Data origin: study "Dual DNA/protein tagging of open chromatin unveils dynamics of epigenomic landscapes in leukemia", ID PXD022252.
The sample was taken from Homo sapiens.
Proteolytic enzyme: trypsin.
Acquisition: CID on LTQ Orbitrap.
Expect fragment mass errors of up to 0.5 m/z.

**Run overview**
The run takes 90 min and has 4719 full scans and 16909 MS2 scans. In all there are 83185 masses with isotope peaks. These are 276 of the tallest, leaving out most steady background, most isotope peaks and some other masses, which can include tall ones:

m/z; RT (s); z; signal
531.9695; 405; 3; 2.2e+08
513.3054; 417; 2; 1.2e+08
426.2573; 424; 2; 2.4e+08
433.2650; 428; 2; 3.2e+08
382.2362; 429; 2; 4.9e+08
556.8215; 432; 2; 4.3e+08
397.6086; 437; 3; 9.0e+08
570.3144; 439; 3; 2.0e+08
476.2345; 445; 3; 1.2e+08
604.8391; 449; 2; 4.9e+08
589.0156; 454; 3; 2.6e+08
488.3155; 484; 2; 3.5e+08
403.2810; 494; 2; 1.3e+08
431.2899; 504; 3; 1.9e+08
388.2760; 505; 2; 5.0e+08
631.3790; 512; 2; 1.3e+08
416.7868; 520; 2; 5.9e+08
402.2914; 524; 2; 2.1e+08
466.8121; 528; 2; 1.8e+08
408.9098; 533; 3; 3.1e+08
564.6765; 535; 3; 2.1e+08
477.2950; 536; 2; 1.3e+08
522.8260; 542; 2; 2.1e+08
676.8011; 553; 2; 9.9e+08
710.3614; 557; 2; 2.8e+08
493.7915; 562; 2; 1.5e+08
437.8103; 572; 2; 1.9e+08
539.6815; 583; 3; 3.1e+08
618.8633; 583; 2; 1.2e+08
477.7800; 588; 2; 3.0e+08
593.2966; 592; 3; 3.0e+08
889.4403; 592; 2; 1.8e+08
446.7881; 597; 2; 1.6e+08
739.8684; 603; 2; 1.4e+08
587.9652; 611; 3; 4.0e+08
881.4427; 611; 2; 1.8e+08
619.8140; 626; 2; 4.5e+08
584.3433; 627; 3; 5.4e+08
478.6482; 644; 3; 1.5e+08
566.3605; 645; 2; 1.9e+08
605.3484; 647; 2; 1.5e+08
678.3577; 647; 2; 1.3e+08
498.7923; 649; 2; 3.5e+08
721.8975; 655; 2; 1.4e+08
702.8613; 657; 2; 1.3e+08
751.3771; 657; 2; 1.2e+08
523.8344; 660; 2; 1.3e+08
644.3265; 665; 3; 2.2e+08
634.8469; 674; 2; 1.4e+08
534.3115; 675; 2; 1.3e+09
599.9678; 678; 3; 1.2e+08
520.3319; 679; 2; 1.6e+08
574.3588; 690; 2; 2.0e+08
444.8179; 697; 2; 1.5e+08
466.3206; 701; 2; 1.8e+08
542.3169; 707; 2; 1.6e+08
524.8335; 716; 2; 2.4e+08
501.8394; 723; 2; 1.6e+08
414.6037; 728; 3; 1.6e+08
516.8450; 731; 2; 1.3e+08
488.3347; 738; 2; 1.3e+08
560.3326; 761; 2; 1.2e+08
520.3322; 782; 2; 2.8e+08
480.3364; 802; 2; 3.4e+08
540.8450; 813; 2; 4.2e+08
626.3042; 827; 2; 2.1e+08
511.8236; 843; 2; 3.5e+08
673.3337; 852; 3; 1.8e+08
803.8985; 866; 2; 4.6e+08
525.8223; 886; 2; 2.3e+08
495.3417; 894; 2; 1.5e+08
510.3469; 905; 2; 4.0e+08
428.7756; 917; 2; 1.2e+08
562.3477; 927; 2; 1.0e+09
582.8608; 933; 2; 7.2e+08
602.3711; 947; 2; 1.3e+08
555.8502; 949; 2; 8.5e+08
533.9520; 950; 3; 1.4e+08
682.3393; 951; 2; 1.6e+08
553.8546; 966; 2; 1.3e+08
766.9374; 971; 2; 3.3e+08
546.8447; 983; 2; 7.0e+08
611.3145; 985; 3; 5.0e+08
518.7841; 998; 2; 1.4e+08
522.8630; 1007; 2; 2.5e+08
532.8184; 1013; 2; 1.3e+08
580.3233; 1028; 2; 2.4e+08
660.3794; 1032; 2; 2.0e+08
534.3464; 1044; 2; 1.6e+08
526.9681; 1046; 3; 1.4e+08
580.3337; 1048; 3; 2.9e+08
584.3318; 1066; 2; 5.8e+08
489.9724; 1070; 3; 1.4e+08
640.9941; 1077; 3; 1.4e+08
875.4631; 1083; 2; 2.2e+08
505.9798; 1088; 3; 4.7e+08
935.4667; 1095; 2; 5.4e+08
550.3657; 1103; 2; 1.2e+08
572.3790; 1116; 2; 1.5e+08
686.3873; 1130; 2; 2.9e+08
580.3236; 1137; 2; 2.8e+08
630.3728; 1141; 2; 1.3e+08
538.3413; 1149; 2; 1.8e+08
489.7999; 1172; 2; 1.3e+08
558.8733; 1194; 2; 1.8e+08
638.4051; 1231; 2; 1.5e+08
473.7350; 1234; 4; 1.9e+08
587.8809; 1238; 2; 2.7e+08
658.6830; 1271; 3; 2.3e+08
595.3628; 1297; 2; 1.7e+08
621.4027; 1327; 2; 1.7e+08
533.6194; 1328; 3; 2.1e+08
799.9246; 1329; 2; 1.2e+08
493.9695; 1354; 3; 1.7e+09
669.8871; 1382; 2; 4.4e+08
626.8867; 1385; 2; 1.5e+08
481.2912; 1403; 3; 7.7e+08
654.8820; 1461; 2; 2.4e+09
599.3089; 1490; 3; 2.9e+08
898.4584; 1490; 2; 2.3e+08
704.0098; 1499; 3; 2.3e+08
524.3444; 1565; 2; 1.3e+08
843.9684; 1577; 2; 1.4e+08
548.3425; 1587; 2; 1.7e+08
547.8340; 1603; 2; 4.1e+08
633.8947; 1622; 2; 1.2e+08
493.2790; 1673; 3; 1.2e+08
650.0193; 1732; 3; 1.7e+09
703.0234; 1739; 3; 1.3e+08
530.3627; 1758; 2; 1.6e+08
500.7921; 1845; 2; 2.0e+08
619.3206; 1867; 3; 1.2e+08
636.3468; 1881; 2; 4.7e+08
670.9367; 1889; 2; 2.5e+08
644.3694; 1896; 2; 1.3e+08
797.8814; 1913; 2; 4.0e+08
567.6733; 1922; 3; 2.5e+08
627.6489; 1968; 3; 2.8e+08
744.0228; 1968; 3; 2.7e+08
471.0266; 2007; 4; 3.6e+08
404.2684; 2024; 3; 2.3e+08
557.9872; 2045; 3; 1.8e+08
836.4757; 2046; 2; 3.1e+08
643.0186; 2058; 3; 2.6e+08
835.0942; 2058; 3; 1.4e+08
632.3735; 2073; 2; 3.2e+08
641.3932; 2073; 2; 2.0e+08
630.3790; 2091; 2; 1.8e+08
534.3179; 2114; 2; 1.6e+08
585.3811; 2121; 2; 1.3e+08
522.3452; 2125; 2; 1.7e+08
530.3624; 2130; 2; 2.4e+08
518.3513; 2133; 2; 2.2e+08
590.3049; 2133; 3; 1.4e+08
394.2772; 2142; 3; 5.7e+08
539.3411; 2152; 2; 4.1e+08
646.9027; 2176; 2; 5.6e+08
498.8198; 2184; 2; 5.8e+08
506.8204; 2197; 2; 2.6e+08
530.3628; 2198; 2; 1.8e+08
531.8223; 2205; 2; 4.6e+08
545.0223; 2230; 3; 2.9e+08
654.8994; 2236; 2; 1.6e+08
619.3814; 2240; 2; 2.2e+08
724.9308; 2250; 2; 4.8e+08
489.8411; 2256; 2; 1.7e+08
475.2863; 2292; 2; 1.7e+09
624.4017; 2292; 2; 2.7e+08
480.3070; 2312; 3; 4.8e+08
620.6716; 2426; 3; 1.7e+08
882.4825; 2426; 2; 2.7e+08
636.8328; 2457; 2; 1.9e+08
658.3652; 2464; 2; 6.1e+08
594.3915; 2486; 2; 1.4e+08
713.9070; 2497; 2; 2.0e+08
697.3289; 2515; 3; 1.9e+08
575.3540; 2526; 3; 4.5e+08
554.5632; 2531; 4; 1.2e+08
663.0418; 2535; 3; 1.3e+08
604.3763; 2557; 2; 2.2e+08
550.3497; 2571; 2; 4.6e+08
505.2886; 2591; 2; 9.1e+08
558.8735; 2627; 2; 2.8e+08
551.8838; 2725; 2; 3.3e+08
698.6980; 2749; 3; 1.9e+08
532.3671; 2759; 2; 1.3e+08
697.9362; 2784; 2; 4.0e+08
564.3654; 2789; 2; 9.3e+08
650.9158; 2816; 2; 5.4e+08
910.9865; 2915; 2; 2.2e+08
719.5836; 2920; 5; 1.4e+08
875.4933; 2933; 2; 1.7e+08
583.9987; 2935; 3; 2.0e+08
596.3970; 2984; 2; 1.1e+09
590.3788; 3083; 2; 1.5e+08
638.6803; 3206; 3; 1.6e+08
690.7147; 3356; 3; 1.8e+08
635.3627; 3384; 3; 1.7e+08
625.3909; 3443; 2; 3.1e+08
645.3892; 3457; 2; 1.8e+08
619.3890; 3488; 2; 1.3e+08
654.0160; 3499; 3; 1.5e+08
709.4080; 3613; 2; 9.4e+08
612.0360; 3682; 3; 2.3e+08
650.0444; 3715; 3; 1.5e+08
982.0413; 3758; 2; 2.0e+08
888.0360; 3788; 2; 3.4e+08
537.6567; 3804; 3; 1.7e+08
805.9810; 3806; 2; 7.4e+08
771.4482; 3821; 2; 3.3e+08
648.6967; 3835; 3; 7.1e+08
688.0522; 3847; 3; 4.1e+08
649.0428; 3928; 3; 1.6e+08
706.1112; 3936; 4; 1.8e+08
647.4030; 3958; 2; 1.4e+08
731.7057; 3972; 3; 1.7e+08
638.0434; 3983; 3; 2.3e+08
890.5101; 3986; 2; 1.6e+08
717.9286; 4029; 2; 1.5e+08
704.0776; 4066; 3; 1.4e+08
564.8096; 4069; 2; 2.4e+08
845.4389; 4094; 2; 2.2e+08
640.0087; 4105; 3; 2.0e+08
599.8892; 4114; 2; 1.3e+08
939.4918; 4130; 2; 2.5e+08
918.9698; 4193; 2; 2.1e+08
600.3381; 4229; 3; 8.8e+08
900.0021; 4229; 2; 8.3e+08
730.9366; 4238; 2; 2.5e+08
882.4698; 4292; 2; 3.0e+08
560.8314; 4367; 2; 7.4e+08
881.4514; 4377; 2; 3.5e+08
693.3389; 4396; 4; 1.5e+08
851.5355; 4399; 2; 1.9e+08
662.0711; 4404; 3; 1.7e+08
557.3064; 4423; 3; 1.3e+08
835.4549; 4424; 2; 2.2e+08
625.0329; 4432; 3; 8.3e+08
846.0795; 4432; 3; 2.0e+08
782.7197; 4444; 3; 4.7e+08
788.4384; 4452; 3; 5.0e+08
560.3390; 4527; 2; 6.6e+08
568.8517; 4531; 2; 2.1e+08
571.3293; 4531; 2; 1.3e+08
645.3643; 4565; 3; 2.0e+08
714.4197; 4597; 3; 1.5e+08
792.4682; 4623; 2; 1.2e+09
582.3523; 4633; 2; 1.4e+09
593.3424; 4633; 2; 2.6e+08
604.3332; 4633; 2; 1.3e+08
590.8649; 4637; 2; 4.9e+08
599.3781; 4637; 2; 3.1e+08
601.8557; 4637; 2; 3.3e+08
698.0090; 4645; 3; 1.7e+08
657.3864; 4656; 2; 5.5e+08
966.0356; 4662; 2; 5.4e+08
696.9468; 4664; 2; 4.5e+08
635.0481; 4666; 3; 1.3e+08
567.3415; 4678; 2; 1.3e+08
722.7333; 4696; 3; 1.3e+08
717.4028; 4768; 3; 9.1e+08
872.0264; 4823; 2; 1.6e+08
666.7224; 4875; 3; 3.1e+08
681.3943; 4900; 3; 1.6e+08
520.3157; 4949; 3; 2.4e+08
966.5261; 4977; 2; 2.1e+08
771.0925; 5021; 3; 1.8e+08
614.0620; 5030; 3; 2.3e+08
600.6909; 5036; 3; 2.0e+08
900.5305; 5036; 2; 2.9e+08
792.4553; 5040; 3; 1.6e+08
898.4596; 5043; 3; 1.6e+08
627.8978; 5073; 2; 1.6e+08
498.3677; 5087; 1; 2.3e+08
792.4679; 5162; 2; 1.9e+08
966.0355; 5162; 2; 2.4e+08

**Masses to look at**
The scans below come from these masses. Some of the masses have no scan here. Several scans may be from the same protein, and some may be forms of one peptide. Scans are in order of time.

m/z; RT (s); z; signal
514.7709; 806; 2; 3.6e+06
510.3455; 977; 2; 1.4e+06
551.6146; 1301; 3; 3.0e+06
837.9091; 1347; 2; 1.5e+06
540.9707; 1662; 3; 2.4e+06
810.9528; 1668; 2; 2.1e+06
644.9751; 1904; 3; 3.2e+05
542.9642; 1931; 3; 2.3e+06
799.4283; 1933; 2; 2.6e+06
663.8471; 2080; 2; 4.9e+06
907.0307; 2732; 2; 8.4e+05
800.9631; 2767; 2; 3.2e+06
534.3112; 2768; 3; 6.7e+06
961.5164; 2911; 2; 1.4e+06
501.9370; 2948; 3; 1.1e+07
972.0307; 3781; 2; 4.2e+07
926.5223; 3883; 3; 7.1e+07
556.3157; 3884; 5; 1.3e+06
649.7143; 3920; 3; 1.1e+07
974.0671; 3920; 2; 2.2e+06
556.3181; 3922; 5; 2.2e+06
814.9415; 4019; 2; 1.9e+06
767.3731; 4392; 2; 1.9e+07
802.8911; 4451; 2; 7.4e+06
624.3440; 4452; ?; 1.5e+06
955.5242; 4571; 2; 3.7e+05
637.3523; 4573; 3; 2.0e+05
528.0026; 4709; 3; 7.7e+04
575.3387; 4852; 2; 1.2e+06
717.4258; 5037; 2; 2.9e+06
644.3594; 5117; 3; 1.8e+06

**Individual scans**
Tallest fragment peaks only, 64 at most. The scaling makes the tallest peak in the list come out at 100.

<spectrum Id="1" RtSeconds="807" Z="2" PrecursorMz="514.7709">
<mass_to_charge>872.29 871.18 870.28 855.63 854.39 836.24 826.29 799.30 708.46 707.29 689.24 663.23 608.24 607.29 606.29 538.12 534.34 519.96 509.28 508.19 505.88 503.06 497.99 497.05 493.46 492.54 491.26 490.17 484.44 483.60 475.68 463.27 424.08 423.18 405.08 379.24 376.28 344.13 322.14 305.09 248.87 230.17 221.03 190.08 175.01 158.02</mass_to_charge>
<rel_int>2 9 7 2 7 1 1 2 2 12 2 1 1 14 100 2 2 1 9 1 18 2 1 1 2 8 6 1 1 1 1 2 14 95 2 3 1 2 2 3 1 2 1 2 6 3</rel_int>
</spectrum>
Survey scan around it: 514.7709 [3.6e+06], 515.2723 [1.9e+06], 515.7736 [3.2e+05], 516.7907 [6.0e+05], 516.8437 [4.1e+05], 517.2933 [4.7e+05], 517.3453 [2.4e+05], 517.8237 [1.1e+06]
Potential peptides:
#1 (tmt)-GGFN(deam)TFR (0.99)
Source protein: Probable ATP-dependent RNA helicase DDX5 (DDX5, P17844)
What each peak is: 158.02 is y1-NH3 | 175.01 is y1 | 305.09 is y2-NH3 | 322.14 is y2 | 344.13 is b2 | 405.08 is y3-H2O | 423.18 is y3 | 424.08 is y3 iso1 | 491.26 is b3 | 505.88 is prec-H2O(2+) | 538.12 is y4 | 606.29 is b4 | 607.29 is b4 iso1 | 689.24 is b5-H2O | 707.29 is b5 | 708.46 is b5 iso1 | 854.39 is b6

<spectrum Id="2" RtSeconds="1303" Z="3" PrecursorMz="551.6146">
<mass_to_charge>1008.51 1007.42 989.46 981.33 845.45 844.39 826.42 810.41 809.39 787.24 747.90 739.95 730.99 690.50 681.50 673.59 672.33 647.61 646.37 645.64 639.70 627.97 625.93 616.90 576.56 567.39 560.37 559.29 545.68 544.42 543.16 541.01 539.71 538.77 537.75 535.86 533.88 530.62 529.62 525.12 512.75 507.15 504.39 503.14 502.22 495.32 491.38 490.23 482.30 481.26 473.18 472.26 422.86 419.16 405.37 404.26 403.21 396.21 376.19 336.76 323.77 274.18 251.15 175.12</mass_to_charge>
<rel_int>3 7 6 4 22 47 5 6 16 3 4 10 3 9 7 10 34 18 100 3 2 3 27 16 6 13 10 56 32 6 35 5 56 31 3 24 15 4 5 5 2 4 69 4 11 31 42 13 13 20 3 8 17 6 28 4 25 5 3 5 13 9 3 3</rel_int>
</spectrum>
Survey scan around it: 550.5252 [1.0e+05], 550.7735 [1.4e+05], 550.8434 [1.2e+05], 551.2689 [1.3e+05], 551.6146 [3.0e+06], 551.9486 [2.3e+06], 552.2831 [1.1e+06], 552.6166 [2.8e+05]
Potential peptides:
#1 (tmt)-ELAEDGYSGVEVR (0.99)
Source protein: Small ribosomal subunit protein uS3 (RPS3, P23396)
What each peak is: 175.12 is y1 | 274.18 is y2 | 323.77 is y6(2+) | 396.21 is y7-H2O(2+) | 403.21 is y3 | 404.26 is y3 iso1 | 405.37 is y7(2+) | 422.86 is b6(2+) | 472.26 is b2 | 473.18 is b2 iso1 | 491.38 is y9(2+) | 495.32 is b7-H2O(2+) | 502.22 is y4 | 503.14 is y4 iso1 | 504.39 is b7(2+) | 538.77 is b8-H2O(2+) | 543.16 is b3 | 545.68 is prec-H2O(3+) | 559.29 is y5 | 560.37 is y5 iso1 | 567.39 is b9-H2O(2+) | 616.90 is b10-H2O(2+) | 625.93 is b10(2+) | 646.37 is y6 | 672.33 is b4 | 690.50 is b11(2+) | 739.95 is b12(2+) | 787.24 is b5 | 809.39 is y7 | 810.41 is y7 iso1 | 826.42 is b6-H2O | 844.39 is b6 | 845.45 is b6 iso1 | 981.33 is y9 | 989.46 is b7-H2O | 1007.42 is b7 | 1008.51 is b7 iso1

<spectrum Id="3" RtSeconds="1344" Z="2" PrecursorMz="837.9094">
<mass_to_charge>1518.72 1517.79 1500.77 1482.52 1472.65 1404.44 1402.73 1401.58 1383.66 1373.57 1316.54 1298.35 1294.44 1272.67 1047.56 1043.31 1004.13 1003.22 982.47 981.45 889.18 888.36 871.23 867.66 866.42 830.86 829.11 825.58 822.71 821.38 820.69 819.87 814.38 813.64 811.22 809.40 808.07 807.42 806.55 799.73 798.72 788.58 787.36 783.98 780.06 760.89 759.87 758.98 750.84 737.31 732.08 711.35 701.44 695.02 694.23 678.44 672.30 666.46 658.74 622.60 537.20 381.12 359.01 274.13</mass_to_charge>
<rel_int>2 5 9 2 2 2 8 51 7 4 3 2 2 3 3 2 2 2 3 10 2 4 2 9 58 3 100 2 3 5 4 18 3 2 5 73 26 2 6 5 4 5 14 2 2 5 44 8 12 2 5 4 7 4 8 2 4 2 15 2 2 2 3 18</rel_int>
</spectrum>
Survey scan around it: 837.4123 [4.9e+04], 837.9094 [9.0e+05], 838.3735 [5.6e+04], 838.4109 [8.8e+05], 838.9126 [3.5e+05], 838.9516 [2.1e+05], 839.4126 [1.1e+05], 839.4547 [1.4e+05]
Potential peptides: none found

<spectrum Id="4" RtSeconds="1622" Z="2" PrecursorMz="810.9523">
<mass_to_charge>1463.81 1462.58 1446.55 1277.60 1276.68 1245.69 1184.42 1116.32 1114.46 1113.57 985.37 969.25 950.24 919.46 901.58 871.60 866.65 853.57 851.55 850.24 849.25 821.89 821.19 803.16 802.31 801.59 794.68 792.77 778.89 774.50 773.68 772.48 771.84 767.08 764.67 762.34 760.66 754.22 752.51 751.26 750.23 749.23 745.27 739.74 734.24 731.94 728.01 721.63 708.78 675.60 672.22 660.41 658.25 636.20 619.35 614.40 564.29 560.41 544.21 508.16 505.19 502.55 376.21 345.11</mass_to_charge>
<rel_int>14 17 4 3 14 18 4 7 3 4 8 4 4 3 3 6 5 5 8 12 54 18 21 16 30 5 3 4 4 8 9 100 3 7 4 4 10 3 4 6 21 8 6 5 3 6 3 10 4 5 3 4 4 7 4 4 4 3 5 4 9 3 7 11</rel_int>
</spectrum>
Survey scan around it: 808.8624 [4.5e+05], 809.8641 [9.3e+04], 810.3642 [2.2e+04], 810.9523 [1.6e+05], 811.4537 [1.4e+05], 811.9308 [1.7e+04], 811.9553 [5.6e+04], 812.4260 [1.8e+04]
Potential peptides:
#1 (tmt)-DYQNVPGIEK(tmt) (0.99)
Source protein: Small ribosomal subunit protein uS15m (MRPS15, P82914)
What each peak is: 345.11 is b1 | 376.21 is y1 | 505.19 is y2 | 508.16 is b2 | 619.35 is b3-NH3 | 636.20 is b3 | 658.25 is y4-NH3 | 750.23 is b4 | 751.26 is b4 iso1 | 754.22 is y5-H2O | 772.48 is y5 | 849.25 is b5 | 850.24 is b5 iso1 | 853.57 is y6-H2O | 871.60 is y6 | 985.37 is y7 or b7-H2O | 1113.57 is y8 | 1114.46 is y8 iso1 | 1116.32 is b8 | 1245.69 is b9 | 1276.68 is y9 | 1277.60 is y9 iso1

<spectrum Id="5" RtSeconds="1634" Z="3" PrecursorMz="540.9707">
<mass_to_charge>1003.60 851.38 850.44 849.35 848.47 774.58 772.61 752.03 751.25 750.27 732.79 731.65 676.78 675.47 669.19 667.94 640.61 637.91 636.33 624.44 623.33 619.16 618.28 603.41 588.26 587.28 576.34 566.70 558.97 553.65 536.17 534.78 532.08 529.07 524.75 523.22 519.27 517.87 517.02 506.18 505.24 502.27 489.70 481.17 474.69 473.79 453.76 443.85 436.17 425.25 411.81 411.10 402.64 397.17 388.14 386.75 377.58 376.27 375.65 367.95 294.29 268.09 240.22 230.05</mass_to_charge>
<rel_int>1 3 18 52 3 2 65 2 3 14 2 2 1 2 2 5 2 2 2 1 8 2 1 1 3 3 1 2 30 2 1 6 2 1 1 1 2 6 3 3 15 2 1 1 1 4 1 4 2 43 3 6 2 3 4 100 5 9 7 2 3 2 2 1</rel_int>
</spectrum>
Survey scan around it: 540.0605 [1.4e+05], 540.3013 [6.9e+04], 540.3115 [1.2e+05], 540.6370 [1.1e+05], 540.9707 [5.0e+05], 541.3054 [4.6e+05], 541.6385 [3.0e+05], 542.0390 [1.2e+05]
The same neutral mass as scan 4, in a different charge state and at about the same time. Shared peaks include that scan's b4, b5, y1, y2 and y5.
Potential peptides:
#1 (tmt)-DYQNVPGIEK(tmt) (0.99)
Source protein: Small ribosomal subunit protein uS15m (MRPS15, P82914)
What each peak is: 376.27 is y1 | 386.75 is y5(2+) | 425.25 is b5(2+) | 436.17 is y6(2+) | 473.79 is b6(2+) | 502.27 is b7(2+) | 505.24 is y2 | 506.18 is y2 iso1 | 558.97 is b8(2+) | 623.33 is b9(2+) | 675.47 is y4 | 750.27 is b4 | 751.25 is b4 iso1 | 772.61 is y5 | 849.35 is b5 | 850.44 is b5 iso1

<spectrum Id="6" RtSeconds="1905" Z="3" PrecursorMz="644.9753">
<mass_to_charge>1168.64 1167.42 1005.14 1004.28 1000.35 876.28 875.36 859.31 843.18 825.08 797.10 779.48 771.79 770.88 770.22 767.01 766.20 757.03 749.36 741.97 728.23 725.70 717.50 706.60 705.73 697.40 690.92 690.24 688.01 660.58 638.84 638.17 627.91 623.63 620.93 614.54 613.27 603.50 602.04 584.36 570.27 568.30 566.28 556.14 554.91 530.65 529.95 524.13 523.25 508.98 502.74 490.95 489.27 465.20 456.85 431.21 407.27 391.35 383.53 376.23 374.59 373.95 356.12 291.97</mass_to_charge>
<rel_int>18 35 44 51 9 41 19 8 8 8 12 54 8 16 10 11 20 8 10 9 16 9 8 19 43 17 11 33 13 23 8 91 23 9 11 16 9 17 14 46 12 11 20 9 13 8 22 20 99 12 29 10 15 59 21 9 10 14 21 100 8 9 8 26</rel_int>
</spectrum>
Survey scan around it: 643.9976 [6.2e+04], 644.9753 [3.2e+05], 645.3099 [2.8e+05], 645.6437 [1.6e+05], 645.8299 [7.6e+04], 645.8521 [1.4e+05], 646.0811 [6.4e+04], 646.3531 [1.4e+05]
Potential peptides:
#1 QVQEENFEYQDFK(tmt) (0.99)
Source protein: Kinesin-like protein KIF14 (KIF14, Q15058)
What each peak is: 356.12 is b3 | 374.59 is y4-H2O(2+) | 376.23 is y1 | 465.20 is y5(2+) | 502.74 is b8(2+) | 523.25 is y2 | 524.13 is y2 iso1 | 529.95 is y6(2+) | 584.36 is b9(2+) | 603.50 is y7(2+) | 638.17 is y3 | 660.58 is y8(2+) | 705.73 is b11(2+) | 728.23 is b6 | 749.36 is y4-NH3 | 766.20 is y4 | 767.01 is y4 iso1 | 779.48 is b12(2+) | 875.36 is b7 | 1004.28 is b8 | 1167.42 is b9

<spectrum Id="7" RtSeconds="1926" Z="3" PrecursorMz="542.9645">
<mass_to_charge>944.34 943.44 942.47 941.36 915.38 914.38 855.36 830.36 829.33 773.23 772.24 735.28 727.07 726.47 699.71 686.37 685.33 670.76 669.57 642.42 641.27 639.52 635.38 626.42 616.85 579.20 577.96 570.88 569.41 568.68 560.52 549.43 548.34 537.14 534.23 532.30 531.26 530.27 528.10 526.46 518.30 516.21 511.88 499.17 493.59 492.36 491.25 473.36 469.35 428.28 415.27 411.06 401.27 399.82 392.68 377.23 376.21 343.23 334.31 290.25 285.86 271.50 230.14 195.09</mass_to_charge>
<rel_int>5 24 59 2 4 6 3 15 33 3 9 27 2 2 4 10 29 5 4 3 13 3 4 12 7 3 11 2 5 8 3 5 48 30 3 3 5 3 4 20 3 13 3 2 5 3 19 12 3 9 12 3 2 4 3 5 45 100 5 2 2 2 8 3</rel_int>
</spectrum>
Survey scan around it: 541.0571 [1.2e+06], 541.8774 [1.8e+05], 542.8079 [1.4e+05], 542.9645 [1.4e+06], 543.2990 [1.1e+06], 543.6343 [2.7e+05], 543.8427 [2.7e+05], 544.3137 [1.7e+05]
Potential peptides:
#1 (tmt)-GWPAMGIHGDK(tmt) (0.99)
Source protein: Probable ATP-dependent RNA helicase DDX5 (DDX5, P17844)
What each peak is: 343.23 is y4(2+) | 376.21 is y1 | 377.23 is y1 iso1 | 399.82 is y5(2+) | 415.27 is b6(2+) | 428.28 is y6(2+) | 473.36 is b2 or y2-H2O | 491.25 is y2 | 492.36 is y2 iso1 | 530.27 is y3-H2O | 537.14 is prec-H2O(3+) | 548.34 is y3 | 549.43 is y3 iso1 | 577.96 is y9(2+) | 626.42 is b10(2+) | 641.27 is b4 | 642.42 is b4 iso1 | 670.76 is y10(2+) | 685.33 is y4 | 686.37 is y4 iso1 | 772.24 is b5 | 773.23 is b5 iso1 | 829.33 is b6 | 830.36 is b6 iso1 | 855.36 is y6 | 942.47 is b7 | 943.44 is b7 iso1

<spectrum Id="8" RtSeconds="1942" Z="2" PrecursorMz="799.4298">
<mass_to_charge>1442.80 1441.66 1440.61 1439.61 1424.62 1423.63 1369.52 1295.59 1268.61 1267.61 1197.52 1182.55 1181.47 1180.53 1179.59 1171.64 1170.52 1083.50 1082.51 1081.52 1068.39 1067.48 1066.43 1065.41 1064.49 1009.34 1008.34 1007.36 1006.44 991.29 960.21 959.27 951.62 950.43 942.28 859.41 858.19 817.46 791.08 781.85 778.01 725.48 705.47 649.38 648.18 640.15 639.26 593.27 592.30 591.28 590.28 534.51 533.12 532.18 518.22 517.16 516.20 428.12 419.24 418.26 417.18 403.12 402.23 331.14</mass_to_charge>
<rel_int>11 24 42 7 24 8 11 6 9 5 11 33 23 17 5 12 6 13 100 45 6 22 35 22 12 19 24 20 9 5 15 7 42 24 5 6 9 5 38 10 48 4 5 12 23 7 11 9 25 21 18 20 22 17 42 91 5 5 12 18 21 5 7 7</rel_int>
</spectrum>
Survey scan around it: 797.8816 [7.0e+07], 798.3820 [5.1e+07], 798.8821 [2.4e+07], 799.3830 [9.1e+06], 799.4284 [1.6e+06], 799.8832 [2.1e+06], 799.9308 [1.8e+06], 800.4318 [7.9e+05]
Potential peptides:
#1 (tmt)-TADMPLTPNPVGR (0.99)
Source protein: Kinesin-like protein KIF14 (KIF14, Q15058)
What each peak is: 402.23 is b2 | 428.12 is y4 | 517.16 is b3 | 518.22 is b3 iso1 | 639.26 is y6 | 648.18 is b4 | 649.38 is b4 iso1 | 858.19 is b6 | 950.43 is y9 | 959.27 is b7 | 1064.49 is y10-NH3 | 1081.52 is y10 | 1170.52 is b9 | 1179.59 is y11-NH3 | 1423.63 is b12

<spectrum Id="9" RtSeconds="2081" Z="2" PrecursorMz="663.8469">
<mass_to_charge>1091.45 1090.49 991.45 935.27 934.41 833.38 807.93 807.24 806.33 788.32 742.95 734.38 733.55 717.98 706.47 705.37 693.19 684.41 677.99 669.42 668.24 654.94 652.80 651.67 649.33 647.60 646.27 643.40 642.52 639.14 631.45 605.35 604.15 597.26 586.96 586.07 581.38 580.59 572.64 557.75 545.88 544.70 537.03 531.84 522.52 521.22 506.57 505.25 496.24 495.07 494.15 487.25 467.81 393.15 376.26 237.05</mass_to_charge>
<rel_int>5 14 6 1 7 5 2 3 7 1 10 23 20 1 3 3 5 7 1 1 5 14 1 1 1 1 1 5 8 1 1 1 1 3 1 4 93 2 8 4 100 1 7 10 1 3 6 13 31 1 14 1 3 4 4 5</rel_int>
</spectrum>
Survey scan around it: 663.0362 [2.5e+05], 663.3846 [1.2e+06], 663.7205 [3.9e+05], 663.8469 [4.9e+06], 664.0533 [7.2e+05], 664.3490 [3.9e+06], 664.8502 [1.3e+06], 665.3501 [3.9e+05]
Potential peptides:
#1 (tmt)-YTPSQQGVAF (0.90)
Source protein: SNW domain-containing protein 1 (SNW1, Q13573)
What each peak is: 237.05 is y2 | 494.15 is b2 | 495.07 is b2 iso1 | 521.22 is y5 | 654.94 is prec-H2O(2+) | 806.33 is b5 | 807.24 is b5 iso1 | 833.38 is y8 | 991.45 is b7 | 1090.49 is b8 | 1091.45 is b8 iso1

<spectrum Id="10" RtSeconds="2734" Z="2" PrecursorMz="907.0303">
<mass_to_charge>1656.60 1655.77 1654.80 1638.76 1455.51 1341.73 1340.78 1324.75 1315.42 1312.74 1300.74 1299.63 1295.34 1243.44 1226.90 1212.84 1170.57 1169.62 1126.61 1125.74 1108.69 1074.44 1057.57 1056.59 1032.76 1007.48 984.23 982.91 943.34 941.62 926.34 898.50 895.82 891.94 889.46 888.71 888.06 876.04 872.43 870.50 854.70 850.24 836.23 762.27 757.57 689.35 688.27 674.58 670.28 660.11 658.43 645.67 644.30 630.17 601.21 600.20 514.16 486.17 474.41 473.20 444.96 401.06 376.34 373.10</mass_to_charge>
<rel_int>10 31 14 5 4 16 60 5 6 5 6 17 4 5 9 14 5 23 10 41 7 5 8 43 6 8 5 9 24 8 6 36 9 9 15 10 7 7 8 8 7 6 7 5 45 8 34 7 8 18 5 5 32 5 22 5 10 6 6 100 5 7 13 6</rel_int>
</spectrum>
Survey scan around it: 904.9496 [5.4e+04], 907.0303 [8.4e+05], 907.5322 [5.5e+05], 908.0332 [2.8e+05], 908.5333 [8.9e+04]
Potential peptides:
#1 (tmt)-GNLSSPSAILGNPK(tmt) (0.99)
Source protein: Hemoglobin subunit epsilon (HBE1, P02100) (or a close relative)
What each peak is: 373.10 is a2 | 376.34 is y1 | 401.06 is b2 | 473.20 is y2 | 486.17 is a3 | 514.16 is b3 | 601.21 is b4 | 644.30 is y4 | 670.28 is b5-H2O | 688.27 is b5 | 689.35 is b5 iso1 | 757.57 is y5 | 870.50 is y6 | 872.43 is b7 | 926.34 is b8-NH3 | 941.62 is y7 | 943.34 is b8 | 1056.59 is b9 | 1057.57 is b9 iso1 | 1108.69 is y9-NH3 | 1125.74 is y9 | 1126.61 is y9 iso1 | 1169.62 is b10 | 1170.57 is b10 iso1 | 1212.84 is y10 | 1299.63 is y11 | 1300.74 is y11 iso1 | 1312.74 is a12 | 1340.78 is b12 | 1341.73 is b12 iso1

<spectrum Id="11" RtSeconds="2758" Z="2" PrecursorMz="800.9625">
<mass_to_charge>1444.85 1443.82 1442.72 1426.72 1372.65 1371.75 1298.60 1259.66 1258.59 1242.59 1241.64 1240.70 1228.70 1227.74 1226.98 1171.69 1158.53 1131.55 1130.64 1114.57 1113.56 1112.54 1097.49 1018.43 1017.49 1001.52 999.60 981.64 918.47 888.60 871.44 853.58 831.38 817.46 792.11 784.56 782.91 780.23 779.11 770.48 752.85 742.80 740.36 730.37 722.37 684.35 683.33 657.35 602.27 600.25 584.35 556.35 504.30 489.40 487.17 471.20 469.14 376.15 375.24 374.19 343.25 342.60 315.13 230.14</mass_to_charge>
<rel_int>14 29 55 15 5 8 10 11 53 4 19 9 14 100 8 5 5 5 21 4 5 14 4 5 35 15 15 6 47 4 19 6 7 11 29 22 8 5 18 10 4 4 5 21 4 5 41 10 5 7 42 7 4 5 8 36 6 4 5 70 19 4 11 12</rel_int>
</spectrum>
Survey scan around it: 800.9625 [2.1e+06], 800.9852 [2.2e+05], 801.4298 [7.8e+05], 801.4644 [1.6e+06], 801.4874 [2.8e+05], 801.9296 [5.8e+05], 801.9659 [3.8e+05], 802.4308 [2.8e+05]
Potential peptides:
#1 (tmt)-IQLVTSQIDAQR (0.99)
Source protein: THO complex subunit 4 (ALYREF, Q86V81)
What each peak is: 315.13 is a1 | 343.25 is b1 | 374.19 is y3 | 375.24 is y3 iso1 | 471.20 is b2 | 489.40 is y4 | 556.35 is a3 | 584.35 is b3 | 602.27 is y5 | 683.33 is b4 | 684.35 is b4 iso1 | 730.37 is y6 | 784.56 is b5 | 792.11 is prec-H2O(2+) | 817.46 is y7 | 853.58 is b6-H2O | 871.44 is b6 | 918.47 is y8 | 981.64 is b7-H2O | 999.60 is b7 | 1017.49 is y9 | 1018.43 is y9 iso1 | 1112.54 is b8 or y10-H2O | 1130.64 is y10 | 1131.55 is y10 iso1 | 1227.74 is b9 | 1228.70 is b9 iso1 | 1240.70 is y11-H2O | 1241.64 is y11-NH3 | 1242.59 is y11-NH3 iso1 | 1258.59 is y11 | 1259.66 is y11 iso1 | 1298.60 is b10 | 1426.72 is b11

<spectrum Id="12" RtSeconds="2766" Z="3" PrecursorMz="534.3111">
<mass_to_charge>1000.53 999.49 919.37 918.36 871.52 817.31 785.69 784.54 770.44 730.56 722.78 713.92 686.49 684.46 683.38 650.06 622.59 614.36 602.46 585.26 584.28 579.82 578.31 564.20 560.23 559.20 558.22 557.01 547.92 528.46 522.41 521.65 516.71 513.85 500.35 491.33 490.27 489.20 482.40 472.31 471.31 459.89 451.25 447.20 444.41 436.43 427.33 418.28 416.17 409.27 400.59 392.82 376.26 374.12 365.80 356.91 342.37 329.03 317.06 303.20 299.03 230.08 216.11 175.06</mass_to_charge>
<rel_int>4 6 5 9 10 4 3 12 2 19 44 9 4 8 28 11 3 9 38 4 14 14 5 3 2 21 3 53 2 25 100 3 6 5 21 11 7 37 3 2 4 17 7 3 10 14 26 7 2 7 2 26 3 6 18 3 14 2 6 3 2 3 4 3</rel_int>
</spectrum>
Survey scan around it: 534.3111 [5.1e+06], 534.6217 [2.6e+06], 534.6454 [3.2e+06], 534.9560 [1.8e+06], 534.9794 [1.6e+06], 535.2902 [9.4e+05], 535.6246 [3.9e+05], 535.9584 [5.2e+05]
The same neutral mass as scan 11, at another charge and at about the same time. The peaks in common include scan 11's b5, b6, y3, y4, y5, y6, y7 and y8.
Potential peptides:
#1 (tmt)-IQLVTSQIDAQR (0.99)
Source protein: THO complex subunit 4 (ALYREF, Q86V81)
What each peak is: 175.06 is y1 | 303.20 is y2 | 342.37 is b4(2+) | 365.80 is y6(2+) | 374.12 is y3 | 392.82 is b5(2+) | 409.27 is y7(2+) | 427.33 is b6-H2O(2+) | 436.43 is b6(2+) | 459.89 is y8(2+) | 489.20 is y4 | 490.27 is y4 iso1 | 491.33 is b7-H2O(2+) | 500.35 is b7(2+) or y9-H2O(2+) | 528.46 is prec-H2O(3+) | 557.01 is b8(2+) | 584.28 is b3 or y5-H2O | 602.46 is y5 | 614.36 is b9(2+) | 650.06 is b10(2+) | 683.38 is b4 | 684.46 is b4 iso1 | 713.92 is b11(2+) | 730.56 is y6 | 784.54 is b5 | 785.69 is b5 iso1 | 817.31 is y7 | 871.52 is b6 | 918.36 is y8 | 919.37 is y8 iso1

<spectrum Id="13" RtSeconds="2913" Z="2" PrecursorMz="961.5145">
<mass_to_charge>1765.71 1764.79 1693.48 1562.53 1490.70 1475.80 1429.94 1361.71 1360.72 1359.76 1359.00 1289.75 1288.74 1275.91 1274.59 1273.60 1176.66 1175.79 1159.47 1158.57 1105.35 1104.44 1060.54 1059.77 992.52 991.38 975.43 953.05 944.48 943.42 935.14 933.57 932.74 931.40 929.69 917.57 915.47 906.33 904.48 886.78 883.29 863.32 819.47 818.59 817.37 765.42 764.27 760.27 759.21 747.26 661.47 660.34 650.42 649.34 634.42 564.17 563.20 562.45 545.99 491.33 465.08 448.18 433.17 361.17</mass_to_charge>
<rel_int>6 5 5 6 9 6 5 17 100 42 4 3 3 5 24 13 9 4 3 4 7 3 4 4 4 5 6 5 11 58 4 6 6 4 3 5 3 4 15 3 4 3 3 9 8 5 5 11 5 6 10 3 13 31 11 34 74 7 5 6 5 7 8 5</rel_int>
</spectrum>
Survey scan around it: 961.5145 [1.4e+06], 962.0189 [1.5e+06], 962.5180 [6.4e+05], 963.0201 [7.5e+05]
Potential peptides:
#1 (tmt)-MSN(deam)ALAIQVDSEGK(tmt) (0.99)
Source protein: SNW domain-containing protein 1 (SNW1, Q13573)
What each peak is: 361.17 is b1 | 433.17 is y2 | 448.18 is b2 | 562.45 is y3 | 563.20 is b3 | 564.17 is b3 iso1 | 634.42 is b4 | 649.34 is y4 | 650.42 is y4 iso1 | 764.27 is y5 | 818.59 is b6 | 819.47 is b6 iso1 | 863.32 is y6 | 931.40 is b7 | 991.38 is y7 | 1104.44 is y8 | 1273.60 is b10 | 1288.74 is y10 | 1359.76 is y11 | 1360.72 is b11 | 1361.71 is b11 iso1

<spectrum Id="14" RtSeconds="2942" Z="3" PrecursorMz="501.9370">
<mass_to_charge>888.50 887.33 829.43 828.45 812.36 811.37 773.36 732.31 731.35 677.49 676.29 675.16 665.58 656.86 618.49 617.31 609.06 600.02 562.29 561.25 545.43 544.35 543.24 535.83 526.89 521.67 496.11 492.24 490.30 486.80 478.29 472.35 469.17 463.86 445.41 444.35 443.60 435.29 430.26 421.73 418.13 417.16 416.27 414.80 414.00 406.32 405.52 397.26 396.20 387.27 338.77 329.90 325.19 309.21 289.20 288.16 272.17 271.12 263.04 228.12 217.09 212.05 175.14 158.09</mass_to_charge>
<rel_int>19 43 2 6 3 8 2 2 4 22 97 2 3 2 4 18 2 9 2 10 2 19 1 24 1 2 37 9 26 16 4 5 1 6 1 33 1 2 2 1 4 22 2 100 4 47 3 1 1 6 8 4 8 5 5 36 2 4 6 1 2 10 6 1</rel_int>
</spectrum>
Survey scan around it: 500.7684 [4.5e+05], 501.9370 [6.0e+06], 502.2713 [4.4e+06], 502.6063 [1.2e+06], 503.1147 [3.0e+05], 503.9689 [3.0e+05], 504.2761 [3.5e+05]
Potential peptides:
#1 (tmt)-PSFDPNLSELR (0.99)
Source protein: DNA mismatch repair protein Msh2 (MSH2, P43246)
What each peak is: 175.14 is y1 | 271.12 is y2-NH3 | 288.16 is y2 | 309.21 is y5(2+) | 387.27 is b5(2+) | 414.80 is y7(2+) | 417.16 is y3 | 418.13 is y3 iso1 | 444.35 is b6(2+) | 472.35 is y8(2+) | 492.24 is b7-H2O(2+) or b7-NH3(2+) | 496.11 is prec-H2O(3+) | 544.35 is b8(2+) | 561.25 is b3 | 562.29 is b3 iso1 | 600.02 is b9-H2O(2+) | 617.31 is y5 | 618.49 is y5 iso1 | 676.29 is b4 | 731.35 is y6 | 732.31 is y6 iso1 | 773.36 is b5 | 811.37 is y7-NH3 | 812.36 is y7-NH3 iso1 | 828.45 is y7 | 829.43 is y7 iso1 | 887.33 is b6 | 888.50 is b6 iso1

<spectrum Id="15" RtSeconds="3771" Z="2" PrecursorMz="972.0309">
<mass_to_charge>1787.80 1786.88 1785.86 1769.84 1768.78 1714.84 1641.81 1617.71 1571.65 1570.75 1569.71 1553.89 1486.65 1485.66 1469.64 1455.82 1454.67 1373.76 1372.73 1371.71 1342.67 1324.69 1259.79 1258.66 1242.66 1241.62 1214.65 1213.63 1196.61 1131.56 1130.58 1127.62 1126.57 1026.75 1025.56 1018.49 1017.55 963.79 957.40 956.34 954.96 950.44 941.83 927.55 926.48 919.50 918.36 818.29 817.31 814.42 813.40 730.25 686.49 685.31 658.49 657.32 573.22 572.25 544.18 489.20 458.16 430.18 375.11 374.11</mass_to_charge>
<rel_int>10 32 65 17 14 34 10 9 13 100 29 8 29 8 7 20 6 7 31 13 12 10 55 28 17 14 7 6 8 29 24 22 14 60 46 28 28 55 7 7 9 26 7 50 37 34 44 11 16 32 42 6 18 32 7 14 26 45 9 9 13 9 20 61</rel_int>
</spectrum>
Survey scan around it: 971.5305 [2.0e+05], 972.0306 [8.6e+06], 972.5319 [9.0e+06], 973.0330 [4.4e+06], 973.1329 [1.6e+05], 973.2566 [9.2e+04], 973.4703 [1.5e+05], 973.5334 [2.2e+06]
Relative to scan 12, this peptide measures about 342.14 Da heavier. Shared peaks include that scan's y3, y4, y6, y7 and y8. Moved by the same mass: that scan's b4 to 1025.56 (b7 here), b5 to 1126.57 (b8 here), b6 to 1213.63 (b9 here).
Potential peptides:
#1 (tmt)-PMNIQLVTSQIDAQR (0.99)
Source protein: THO complex subunit 4 (ALYREF, Q86V81)
What each peak is: 374.11 is y3 | 375.11 is y3 iso1 | 430.18 is a2 | 458.16 is b2 | 489.20 is y4 | 544.18 is a3 | 572.25 is b3 | 657.32 is a4 | 685.31 is b4 | 730.25 is y6 | 813.40 is b5 | 817.31 is y7 | 918.36 is y8 | 926.48 is b6 | 963.79 is prec-NH3(2+) | 1017.55 is y9 | 1025.56 is b7 | 1126.57 is b8 | 1130.58 is y10 | 1196.61 is b9-NH3 | 1213.63 is b9 | 1241.62 is y11-NH3 | 1258.66 is y11 | 1324.69 is b10-NH3 | 1371.71 is y12 | 1454.67 is b11 | 1485.66 is y13 | 1569.71 is b12 | 1768.78 is b14 | 1769.84 is b14 iso1

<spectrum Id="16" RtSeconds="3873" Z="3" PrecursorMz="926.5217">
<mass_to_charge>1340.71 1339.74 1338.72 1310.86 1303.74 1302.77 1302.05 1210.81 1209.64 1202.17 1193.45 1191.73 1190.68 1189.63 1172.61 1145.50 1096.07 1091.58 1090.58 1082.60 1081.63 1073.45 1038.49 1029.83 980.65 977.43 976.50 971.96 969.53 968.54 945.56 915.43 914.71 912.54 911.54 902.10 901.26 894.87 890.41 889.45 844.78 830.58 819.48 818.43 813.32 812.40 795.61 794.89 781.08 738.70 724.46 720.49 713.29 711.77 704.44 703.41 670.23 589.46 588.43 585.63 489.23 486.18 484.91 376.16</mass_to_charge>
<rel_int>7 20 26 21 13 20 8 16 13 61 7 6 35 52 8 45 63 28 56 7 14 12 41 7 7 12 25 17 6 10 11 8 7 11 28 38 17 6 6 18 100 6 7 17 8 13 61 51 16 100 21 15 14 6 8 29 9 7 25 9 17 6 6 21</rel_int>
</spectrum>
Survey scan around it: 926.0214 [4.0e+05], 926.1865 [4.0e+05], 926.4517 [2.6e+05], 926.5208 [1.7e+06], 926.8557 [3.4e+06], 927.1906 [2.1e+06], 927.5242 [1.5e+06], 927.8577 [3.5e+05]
Potential peptides:
#1 (tmt)-QQVQVVGLQEHLVNSADDVIK(tmt) (0.99)
Source protein: Kinesin-like protein KIF2C (KIF2C, Q99661)
What each peak is: 376.16 is y1 | 484.91 is b7(2+) | 486.18 is b2 | 489.23 is y2 or y7(2+) | 588.43 is y3 | 589.46 is y3 iso1 | 670.23 is b10(2+) | 703.41 is y4 | 704.44 is y4 iso1 | 713.29 is b4 | 720.49 is y11(2+) | 738.70 is b11(2+) | 794.89 is b12(2+) | 812.40 is b5 | 813.32 is b5 iso1 | 818.43 is y5 | 819.48 is y5 iso1 | 844.78 is b13(2+) | 889.45 is y6 | 890.41 is y6 iso1 | 911.54 is b6 | 912.54 is b6 iso1 | 968.54 is b7 | 969.53 is b7 iso1 | 976.50 is y7 | 977.43 is y7 iso1 | 980.65 is b16(2+) | 1038.49 is b17(2+) | 1073.45 is y8-NH3 | 1081.63 is b8 | 1082.60 is b8 iso1 | 1090.58 is y8 | 1091.58 is y8 iso1 | 1096.07 is b18(2+) | 1145.50 is b19(2+) | 1172.61 is y9-NH3 | 1189.63 is y9 | 1190.68 is y9 iso1 | 1209.64 is b9 | 1210.81 is y20(2+) | 1302.77 is y10 | 1303.74 is y10 iso1 | 1338.72 is b10 | 1339.74 is b10 iso1

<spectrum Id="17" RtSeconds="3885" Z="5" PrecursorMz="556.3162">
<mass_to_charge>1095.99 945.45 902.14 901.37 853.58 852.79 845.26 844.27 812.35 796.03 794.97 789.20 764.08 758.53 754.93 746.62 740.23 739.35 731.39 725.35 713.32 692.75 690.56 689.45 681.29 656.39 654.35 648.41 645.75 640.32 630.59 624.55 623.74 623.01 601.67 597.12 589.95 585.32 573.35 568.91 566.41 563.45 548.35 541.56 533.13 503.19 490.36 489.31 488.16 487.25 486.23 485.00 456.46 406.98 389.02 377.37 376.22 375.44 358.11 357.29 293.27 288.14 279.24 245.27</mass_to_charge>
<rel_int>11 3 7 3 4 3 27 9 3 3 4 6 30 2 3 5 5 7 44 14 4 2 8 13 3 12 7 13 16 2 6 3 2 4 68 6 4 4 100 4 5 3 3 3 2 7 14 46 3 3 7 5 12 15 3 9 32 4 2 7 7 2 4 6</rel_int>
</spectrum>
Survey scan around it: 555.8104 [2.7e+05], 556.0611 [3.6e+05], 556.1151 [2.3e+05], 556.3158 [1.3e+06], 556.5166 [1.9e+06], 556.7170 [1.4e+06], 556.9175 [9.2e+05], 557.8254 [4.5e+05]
The same neutral mass as scan 16, in a different charge state and at about the same time. The peaks in common include that scan's b2, b4, b5, b12(2+), b18(2+) and y1.
Potential peptides:
#1 (tmt)-QQVQVVGLQEHLVNSADDVIK(tmt) (0.99)
Source protein: Kinesin-like protein KIF2C (KIF2C, Q99661)
What each peak is: 376.22 is y1 | 377.37 is y1 iso1 | 406.98 is b5(2+) | 456.46 is b6(2+) | 486.23 is b2 | 487.25 is b2 iso1 | 489.31 is y2 | 490.36 is y2 iso1 | 585.32 is b3 | 656.39 is y16(3+) | 689.45 is y17(3+) | 713.32 is b4 | 794.97 is b12(2+) | 812.35 is b5 | 844.27 is b13(2+) | 1095.99 is b18(2+)

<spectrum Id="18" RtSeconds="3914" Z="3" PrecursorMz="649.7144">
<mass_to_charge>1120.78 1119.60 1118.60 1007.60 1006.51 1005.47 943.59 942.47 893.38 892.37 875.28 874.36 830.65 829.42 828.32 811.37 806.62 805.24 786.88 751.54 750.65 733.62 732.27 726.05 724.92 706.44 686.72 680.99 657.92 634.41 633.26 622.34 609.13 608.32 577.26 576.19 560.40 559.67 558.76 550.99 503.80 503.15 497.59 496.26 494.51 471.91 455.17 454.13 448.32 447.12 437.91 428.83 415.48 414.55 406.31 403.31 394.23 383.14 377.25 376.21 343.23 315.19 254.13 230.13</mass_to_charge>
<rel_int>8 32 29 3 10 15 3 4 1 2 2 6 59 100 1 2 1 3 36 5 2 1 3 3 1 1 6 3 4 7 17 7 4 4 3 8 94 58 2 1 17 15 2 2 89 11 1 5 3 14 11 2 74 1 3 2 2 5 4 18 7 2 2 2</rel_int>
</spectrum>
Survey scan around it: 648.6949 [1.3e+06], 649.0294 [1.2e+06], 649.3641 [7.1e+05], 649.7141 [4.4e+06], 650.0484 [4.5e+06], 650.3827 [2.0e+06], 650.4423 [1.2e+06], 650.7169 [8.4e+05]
Potential peptides:
#1 (tmt)-NFGGTVSIIPVGEAK(tmt) (0.99)
Source protein: Kinesin-like protein KIF14 (KIF14, Q15058)
What each peak is: 376.21 is y1 | 377.25 is y1 iso1 | 415.48 is y6(2+) | 437.91 is b7-H2O(2+) | 447.12 is y2 or b7(2+) | 471.91 is y7(2+) | 494.51 is b8-H2O(2+) | 503.15 is b8(2+) | 559.67 is b9(2+) | 576.19 is y3 | 608.32 is b10(2+) | 633.26 is y4 | 634.41 is y4 iso1 | 657.92 is b11(2+) | 732.27 is y5 | 786.88 is b14(2+) | 805.24 is b6 | 811.37 is y6-H2O | 829.42 is y6 | 874.36 is b7-H2O | 875.28 is b7-H2O iso1 | 892.37 is b7 | 893.38 is b7 iso1 | 942.47 is y7 | 943.59 is y7 iso1 | 1005.47 is b8 | 1006.51 is b8 iso1 | 1118.60 is b9

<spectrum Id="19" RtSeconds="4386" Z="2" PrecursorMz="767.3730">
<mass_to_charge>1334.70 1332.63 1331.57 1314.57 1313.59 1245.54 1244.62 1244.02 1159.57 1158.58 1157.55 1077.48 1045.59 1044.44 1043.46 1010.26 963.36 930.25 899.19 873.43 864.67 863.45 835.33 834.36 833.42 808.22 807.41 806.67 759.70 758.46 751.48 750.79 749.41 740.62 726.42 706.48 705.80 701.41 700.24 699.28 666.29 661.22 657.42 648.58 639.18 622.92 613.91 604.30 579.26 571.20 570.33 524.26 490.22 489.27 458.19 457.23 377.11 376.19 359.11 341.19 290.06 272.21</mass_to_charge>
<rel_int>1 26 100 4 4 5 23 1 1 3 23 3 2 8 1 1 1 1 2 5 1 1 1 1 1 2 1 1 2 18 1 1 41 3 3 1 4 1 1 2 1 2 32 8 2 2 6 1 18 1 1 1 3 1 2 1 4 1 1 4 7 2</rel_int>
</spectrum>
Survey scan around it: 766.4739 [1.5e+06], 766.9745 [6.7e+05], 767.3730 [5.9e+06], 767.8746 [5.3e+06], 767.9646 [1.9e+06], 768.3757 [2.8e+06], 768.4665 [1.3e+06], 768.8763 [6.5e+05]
Potential peptides:
#1 (tmt)-FFDSFGNLSSPS (0.99)
Source protein: Hemoglobin subunit epsilon (HBE1, P02100) (or a close relative)
What each peak is: 290.06 is y3 | 490.22 is y5 | 661.22 is y7 | 726.42 is b4 | 758.46 is prec-H2O(2+) | 873.43 is b5 | 1044.44 is b7 | 1045.59 is b7 iso1 | 1157.55 is b8 or y11 | 1244.62 is b9 | 1245.54 is b9 iso1 | 1313.59 is b10-H2O | 1314.57 is b10-NH3 | 1331.57 is b10 | 1332.63 is b10 iso1

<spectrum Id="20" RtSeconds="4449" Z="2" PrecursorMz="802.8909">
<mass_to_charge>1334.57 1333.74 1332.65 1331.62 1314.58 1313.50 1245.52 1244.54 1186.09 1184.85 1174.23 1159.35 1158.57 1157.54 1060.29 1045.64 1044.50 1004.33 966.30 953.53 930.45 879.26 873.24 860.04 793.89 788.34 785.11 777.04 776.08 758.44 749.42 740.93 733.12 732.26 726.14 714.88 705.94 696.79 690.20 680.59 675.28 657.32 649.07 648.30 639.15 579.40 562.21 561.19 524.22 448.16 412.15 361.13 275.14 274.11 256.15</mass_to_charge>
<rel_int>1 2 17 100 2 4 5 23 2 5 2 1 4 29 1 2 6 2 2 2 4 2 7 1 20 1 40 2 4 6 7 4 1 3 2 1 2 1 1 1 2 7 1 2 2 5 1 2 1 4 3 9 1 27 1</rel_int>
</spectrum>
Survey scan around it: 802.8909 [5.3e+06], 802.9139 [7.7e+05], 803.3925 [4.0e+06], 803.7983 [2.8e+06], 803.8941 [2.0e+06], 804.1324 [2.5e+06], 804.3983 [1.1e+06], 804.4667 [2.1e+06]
Compared with scan 19, the neutral mass is about 71.04 Da heavier. The peaks in common include that scan's b7, b9 and b10. Shifted by that mass: scan 19's y3 to 361.13 (y4 here), y5 to 561.19 (y6 here), y7 to 732.26 (y8 here).
Potential peptides:
#1 (tmt)-FFDSFGNLSSPSA (0.99)
Source protein: Hemoglobin subunit epsilon (HBE1, P02100) (or a close relative)
What each peak is: 274.11 is y3 | 361.13 is y4 | 448.16 is y5 | 561.19 is y6 | 562.21 is y6 iso1 | 657.32 is y7-H2O | 732.26 is y8 | 733.12 is y8 iso1 | 793.89 is prec-H2O(2+) | 879.26 is y9 | 930.45 is b6 | 1044.50 is b7 | 1045.64 is b7 iso1 | 1157.54 is b8 | 1158.57 is b8 iso1 | 1244.54 is b9 | 1245.52 is b9 iso1 | 1313.50 is b10-H2O | 1331.62 is b10 | 1332.65 is b10 iso1

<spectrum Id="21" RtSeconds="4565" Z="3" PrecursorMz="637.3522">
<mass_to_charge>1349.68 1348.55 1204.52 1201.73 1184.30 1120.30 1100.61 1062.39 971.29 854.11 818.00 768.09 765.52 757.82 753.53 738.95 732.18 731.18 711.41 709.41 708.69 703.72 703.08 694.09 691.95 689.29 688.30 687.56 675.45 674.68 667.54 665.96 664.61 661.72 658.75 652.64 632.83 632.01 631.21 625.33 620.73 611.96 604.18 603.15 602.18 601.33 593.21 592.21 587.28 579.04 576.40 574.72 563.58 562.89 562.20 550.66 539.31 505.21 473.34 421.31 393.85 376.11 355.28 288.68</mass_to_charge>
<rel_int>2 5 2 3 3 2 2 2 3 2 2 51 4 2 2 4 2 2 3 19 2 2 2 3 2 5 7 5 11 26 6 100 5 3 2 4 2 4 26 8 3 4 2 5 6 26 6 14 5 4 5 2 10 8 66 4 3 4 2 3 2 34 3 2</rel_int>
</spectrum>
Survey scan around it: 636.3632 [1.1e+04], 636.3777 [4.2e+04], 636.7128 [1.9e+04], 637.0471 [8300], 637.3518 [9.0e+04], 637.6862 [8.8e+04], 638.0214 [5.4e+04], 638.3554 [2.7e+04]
Potential peptides:
#1 (tmt)-TPFLPADETFWK(tmt) (0.99)
Source protein: C-C chemokine receptor-like 2 (CCRL2, O00421)
What each peak is: 376.11 is y1 | 550.66 is b8(2+) | 562.20 is y2 | 563.58 is y7(2+) | 592.21 is b9-H2O(2+) | 601.33 is b9(2+) | 631.21 is prec-H2O(3+) | 665.96 is b10-H2O(2+) | 674.68 is b10(2+) | 688.30 is b4 | 709.41 is y3 | 768.09 is b11(2+) | 971.29 is b7 | 1100.61 is b8 | 1204.52 is y8-H2O | 1348.55 is b10 | 1349.68 is b10 iso1

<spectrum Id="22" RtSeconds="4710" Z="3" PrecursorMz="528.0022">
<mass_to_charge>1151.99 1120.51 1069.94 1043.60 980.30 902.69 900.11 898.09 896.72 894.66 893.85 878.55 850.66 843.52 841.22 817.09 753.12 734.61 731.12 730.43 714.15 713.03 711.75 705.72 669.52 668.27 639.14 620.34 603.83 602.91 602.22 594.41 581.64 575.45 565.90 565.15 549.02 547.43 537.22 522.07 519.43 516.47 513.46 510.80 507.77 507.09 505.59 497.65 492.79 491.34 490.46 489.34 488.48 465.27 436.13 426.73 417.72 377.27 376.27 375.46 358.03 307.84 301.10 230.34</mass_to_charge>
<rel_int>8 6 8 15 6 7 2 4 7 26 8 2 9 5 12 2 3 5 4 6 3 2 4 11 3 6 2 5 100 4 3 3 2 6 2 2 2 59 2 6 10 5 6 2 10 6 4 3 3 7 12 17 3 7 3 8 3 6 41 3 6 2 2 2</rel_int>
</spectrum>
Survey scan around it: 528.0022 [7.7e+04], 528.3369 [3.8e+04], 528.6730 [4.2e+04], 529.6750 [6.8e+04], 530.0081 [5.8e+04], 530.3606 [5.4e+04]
Potential peptides: not identified

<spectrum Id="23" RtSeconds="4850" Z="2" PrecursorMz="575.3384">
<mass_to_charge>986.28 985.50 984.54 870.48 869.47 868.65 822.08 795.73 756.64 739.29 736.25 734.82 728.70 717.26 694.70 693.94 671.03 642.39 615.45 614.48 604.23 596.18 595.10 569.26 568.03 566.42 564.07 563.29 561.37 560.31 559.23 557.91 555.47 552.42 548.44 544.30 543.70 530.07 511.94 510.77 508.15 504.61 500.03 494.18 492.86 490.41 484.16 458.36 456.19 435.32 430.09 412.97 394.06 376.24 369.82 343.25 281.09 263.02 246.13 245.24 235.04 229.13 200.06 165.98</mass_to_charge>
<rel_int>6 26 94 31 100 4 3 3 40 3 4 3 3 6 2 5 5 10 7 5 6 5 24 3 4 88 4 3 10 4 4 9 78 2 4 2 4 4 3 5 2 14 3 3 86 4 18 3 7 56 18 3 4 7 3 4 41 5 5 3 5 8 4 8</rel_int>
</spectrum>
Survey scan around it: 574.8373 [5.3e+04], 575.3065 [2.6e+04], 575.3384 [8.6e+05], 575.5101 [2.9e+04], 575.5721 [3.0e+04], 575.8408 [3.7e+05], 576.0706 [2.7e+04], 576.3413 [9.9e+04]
Potential peptides:
#1 (tmt)-LLVSNLDF (0.99)
Source protein: THO complex subunit 4 (ALYREF, Q86V81)
What each peak is: 165.98 is y1 | 263.02 is y2-H2O | 281.09 is y2 | 343.25 is b1 | 376.24 is y3-H2O | 394.06 is y3 | 456.19 is b2 | 508.15 is y4 | 555.47 is b3 | 566.42 is prec-H2O(2+) | 595.10 is y5 | 596.18 is y5 iso1 | 642.39 is b4 | 756.64 is b5 | 869.47 is b6 | 870.48 is b6 iso1 | 984.54 is b7 | 985.50 is b7 iso1

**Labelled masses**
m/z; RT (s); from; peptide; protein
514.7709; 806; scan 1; (tmt)-GGFN(deam)TFR; DDX5
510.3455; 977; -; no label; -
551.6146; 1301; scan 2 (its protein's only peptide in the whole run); (tmt)-ELAEDGYSGVEVR; RPS3 (rests on one peptide)
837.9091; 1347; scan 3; no label; -
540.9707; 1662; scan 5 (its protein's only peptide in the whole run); (tmt)-DYQNVPGIEK(tmt); MRPS15 (rests on one peptide)
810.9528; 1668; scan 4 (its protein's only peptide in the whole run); (tmt)-DYQNVPGIEK(tmt); MRPS15 (rests on one peptide)
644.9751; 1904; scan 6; QVQEENFEYQDFK(tmt); KIF14
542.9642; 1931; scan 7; (tmt)-GWPAMGIHGDK(tmt); DDX5
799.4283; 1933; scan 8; (tmt)-TADMPLTPNPVGR; KIF14
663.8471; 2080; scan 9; (tmt)-YTPSQQGVAF; SNW1
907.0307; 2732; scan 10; (tmt)-GNLSSPSAILGNPK(tmt); HBE1 (or a close relative)
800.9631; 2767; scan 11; (tmt)-IQLVTSQIDAQR; ALYREF
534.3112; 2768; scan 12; (tmt)-IQLVTSQIDAQR; ALYREF
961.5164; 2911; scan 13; (tmt)-MSN(deam)ALAIQVDSEGK(tmt); SNW1
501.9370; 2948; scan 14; (tmt)-PSFDPNLSELR; MSH2
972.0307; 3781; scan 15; (tmt)-PMNIQLVTSQIDAQR; ALYREF
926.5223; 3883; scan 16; (tmt)-QQVQVVGLQEHLVNSADDVIK(tmt); KIF2C
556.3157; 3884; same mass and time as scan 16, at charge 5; (tmt)-QQVQVVGLQEHLVNSADDVIK(tmt); KIF2C
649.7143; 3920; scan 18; (tmt)-NFGGTVSIIPVGEAK(tmt); KIF14
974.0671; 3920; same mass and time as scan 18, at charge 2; (tmt)-NFGGTVSIIPVGEAK(tmt); KIF14
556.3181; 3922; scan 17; (tmt)-QQVQVVGLQEHLVNSADDVIK(tmt); KIF2C
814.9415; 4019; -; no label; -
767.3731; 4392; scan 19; (tmt)-FFDSFGNLSSPS; HBE1 (or a close relative)
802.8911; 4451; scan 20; (tmt)-FFDSFGNLSSPSA; HBE1 (or a close relative)
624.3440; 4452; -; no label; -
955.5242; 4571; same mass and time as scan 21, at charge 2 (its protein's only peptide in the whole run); (tmt)-TPFLPADETFWK(tmt); CCRL2 (rests on one peptide)
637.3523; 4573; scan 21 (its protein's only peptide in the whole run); (tmt)-TPFLPADETFWK(tmt); CCRL2 (rests on one peptide)
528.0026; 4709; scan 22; no label; -
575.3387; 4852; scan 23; (tmt)-LLVSNLDF; ALYREF
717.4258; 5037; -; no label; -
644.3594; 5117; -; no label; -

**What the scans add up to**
- Scans 1 and 7: 2 peptides of Probable ATP-dependent RNA helicase DDX5 (DDX5, P17844). These scans cover residues 365-375 and 503-509 of its 614 residues.
- Scans 6, 8 and 18: 3 peptides of Kinesin-like protein KIF14 (KIF14, Q15058). These scans cover residues 75-87, 854-868 and 1482-1494 of its 1648 residues.
- Scans 9 and 13: 2 peptides of SNW domain-containing protein 1 (SNW1, Q13573). These scans cover residues 82-95 and 179-188 of its 536 residues.
- Scans 10, 19 and 20: 3 peptides of Hemoglobin subunit epsilon (HBE1, P02100). These scans cover residues 42-60 of its 147 residues.
- Scans 11, 12, 15 and 23: 3 peptides of THO complex subunit 4 (ALYREF, Q86V81). These scans cover residues 108-115 and 175-189 of its 257 residues.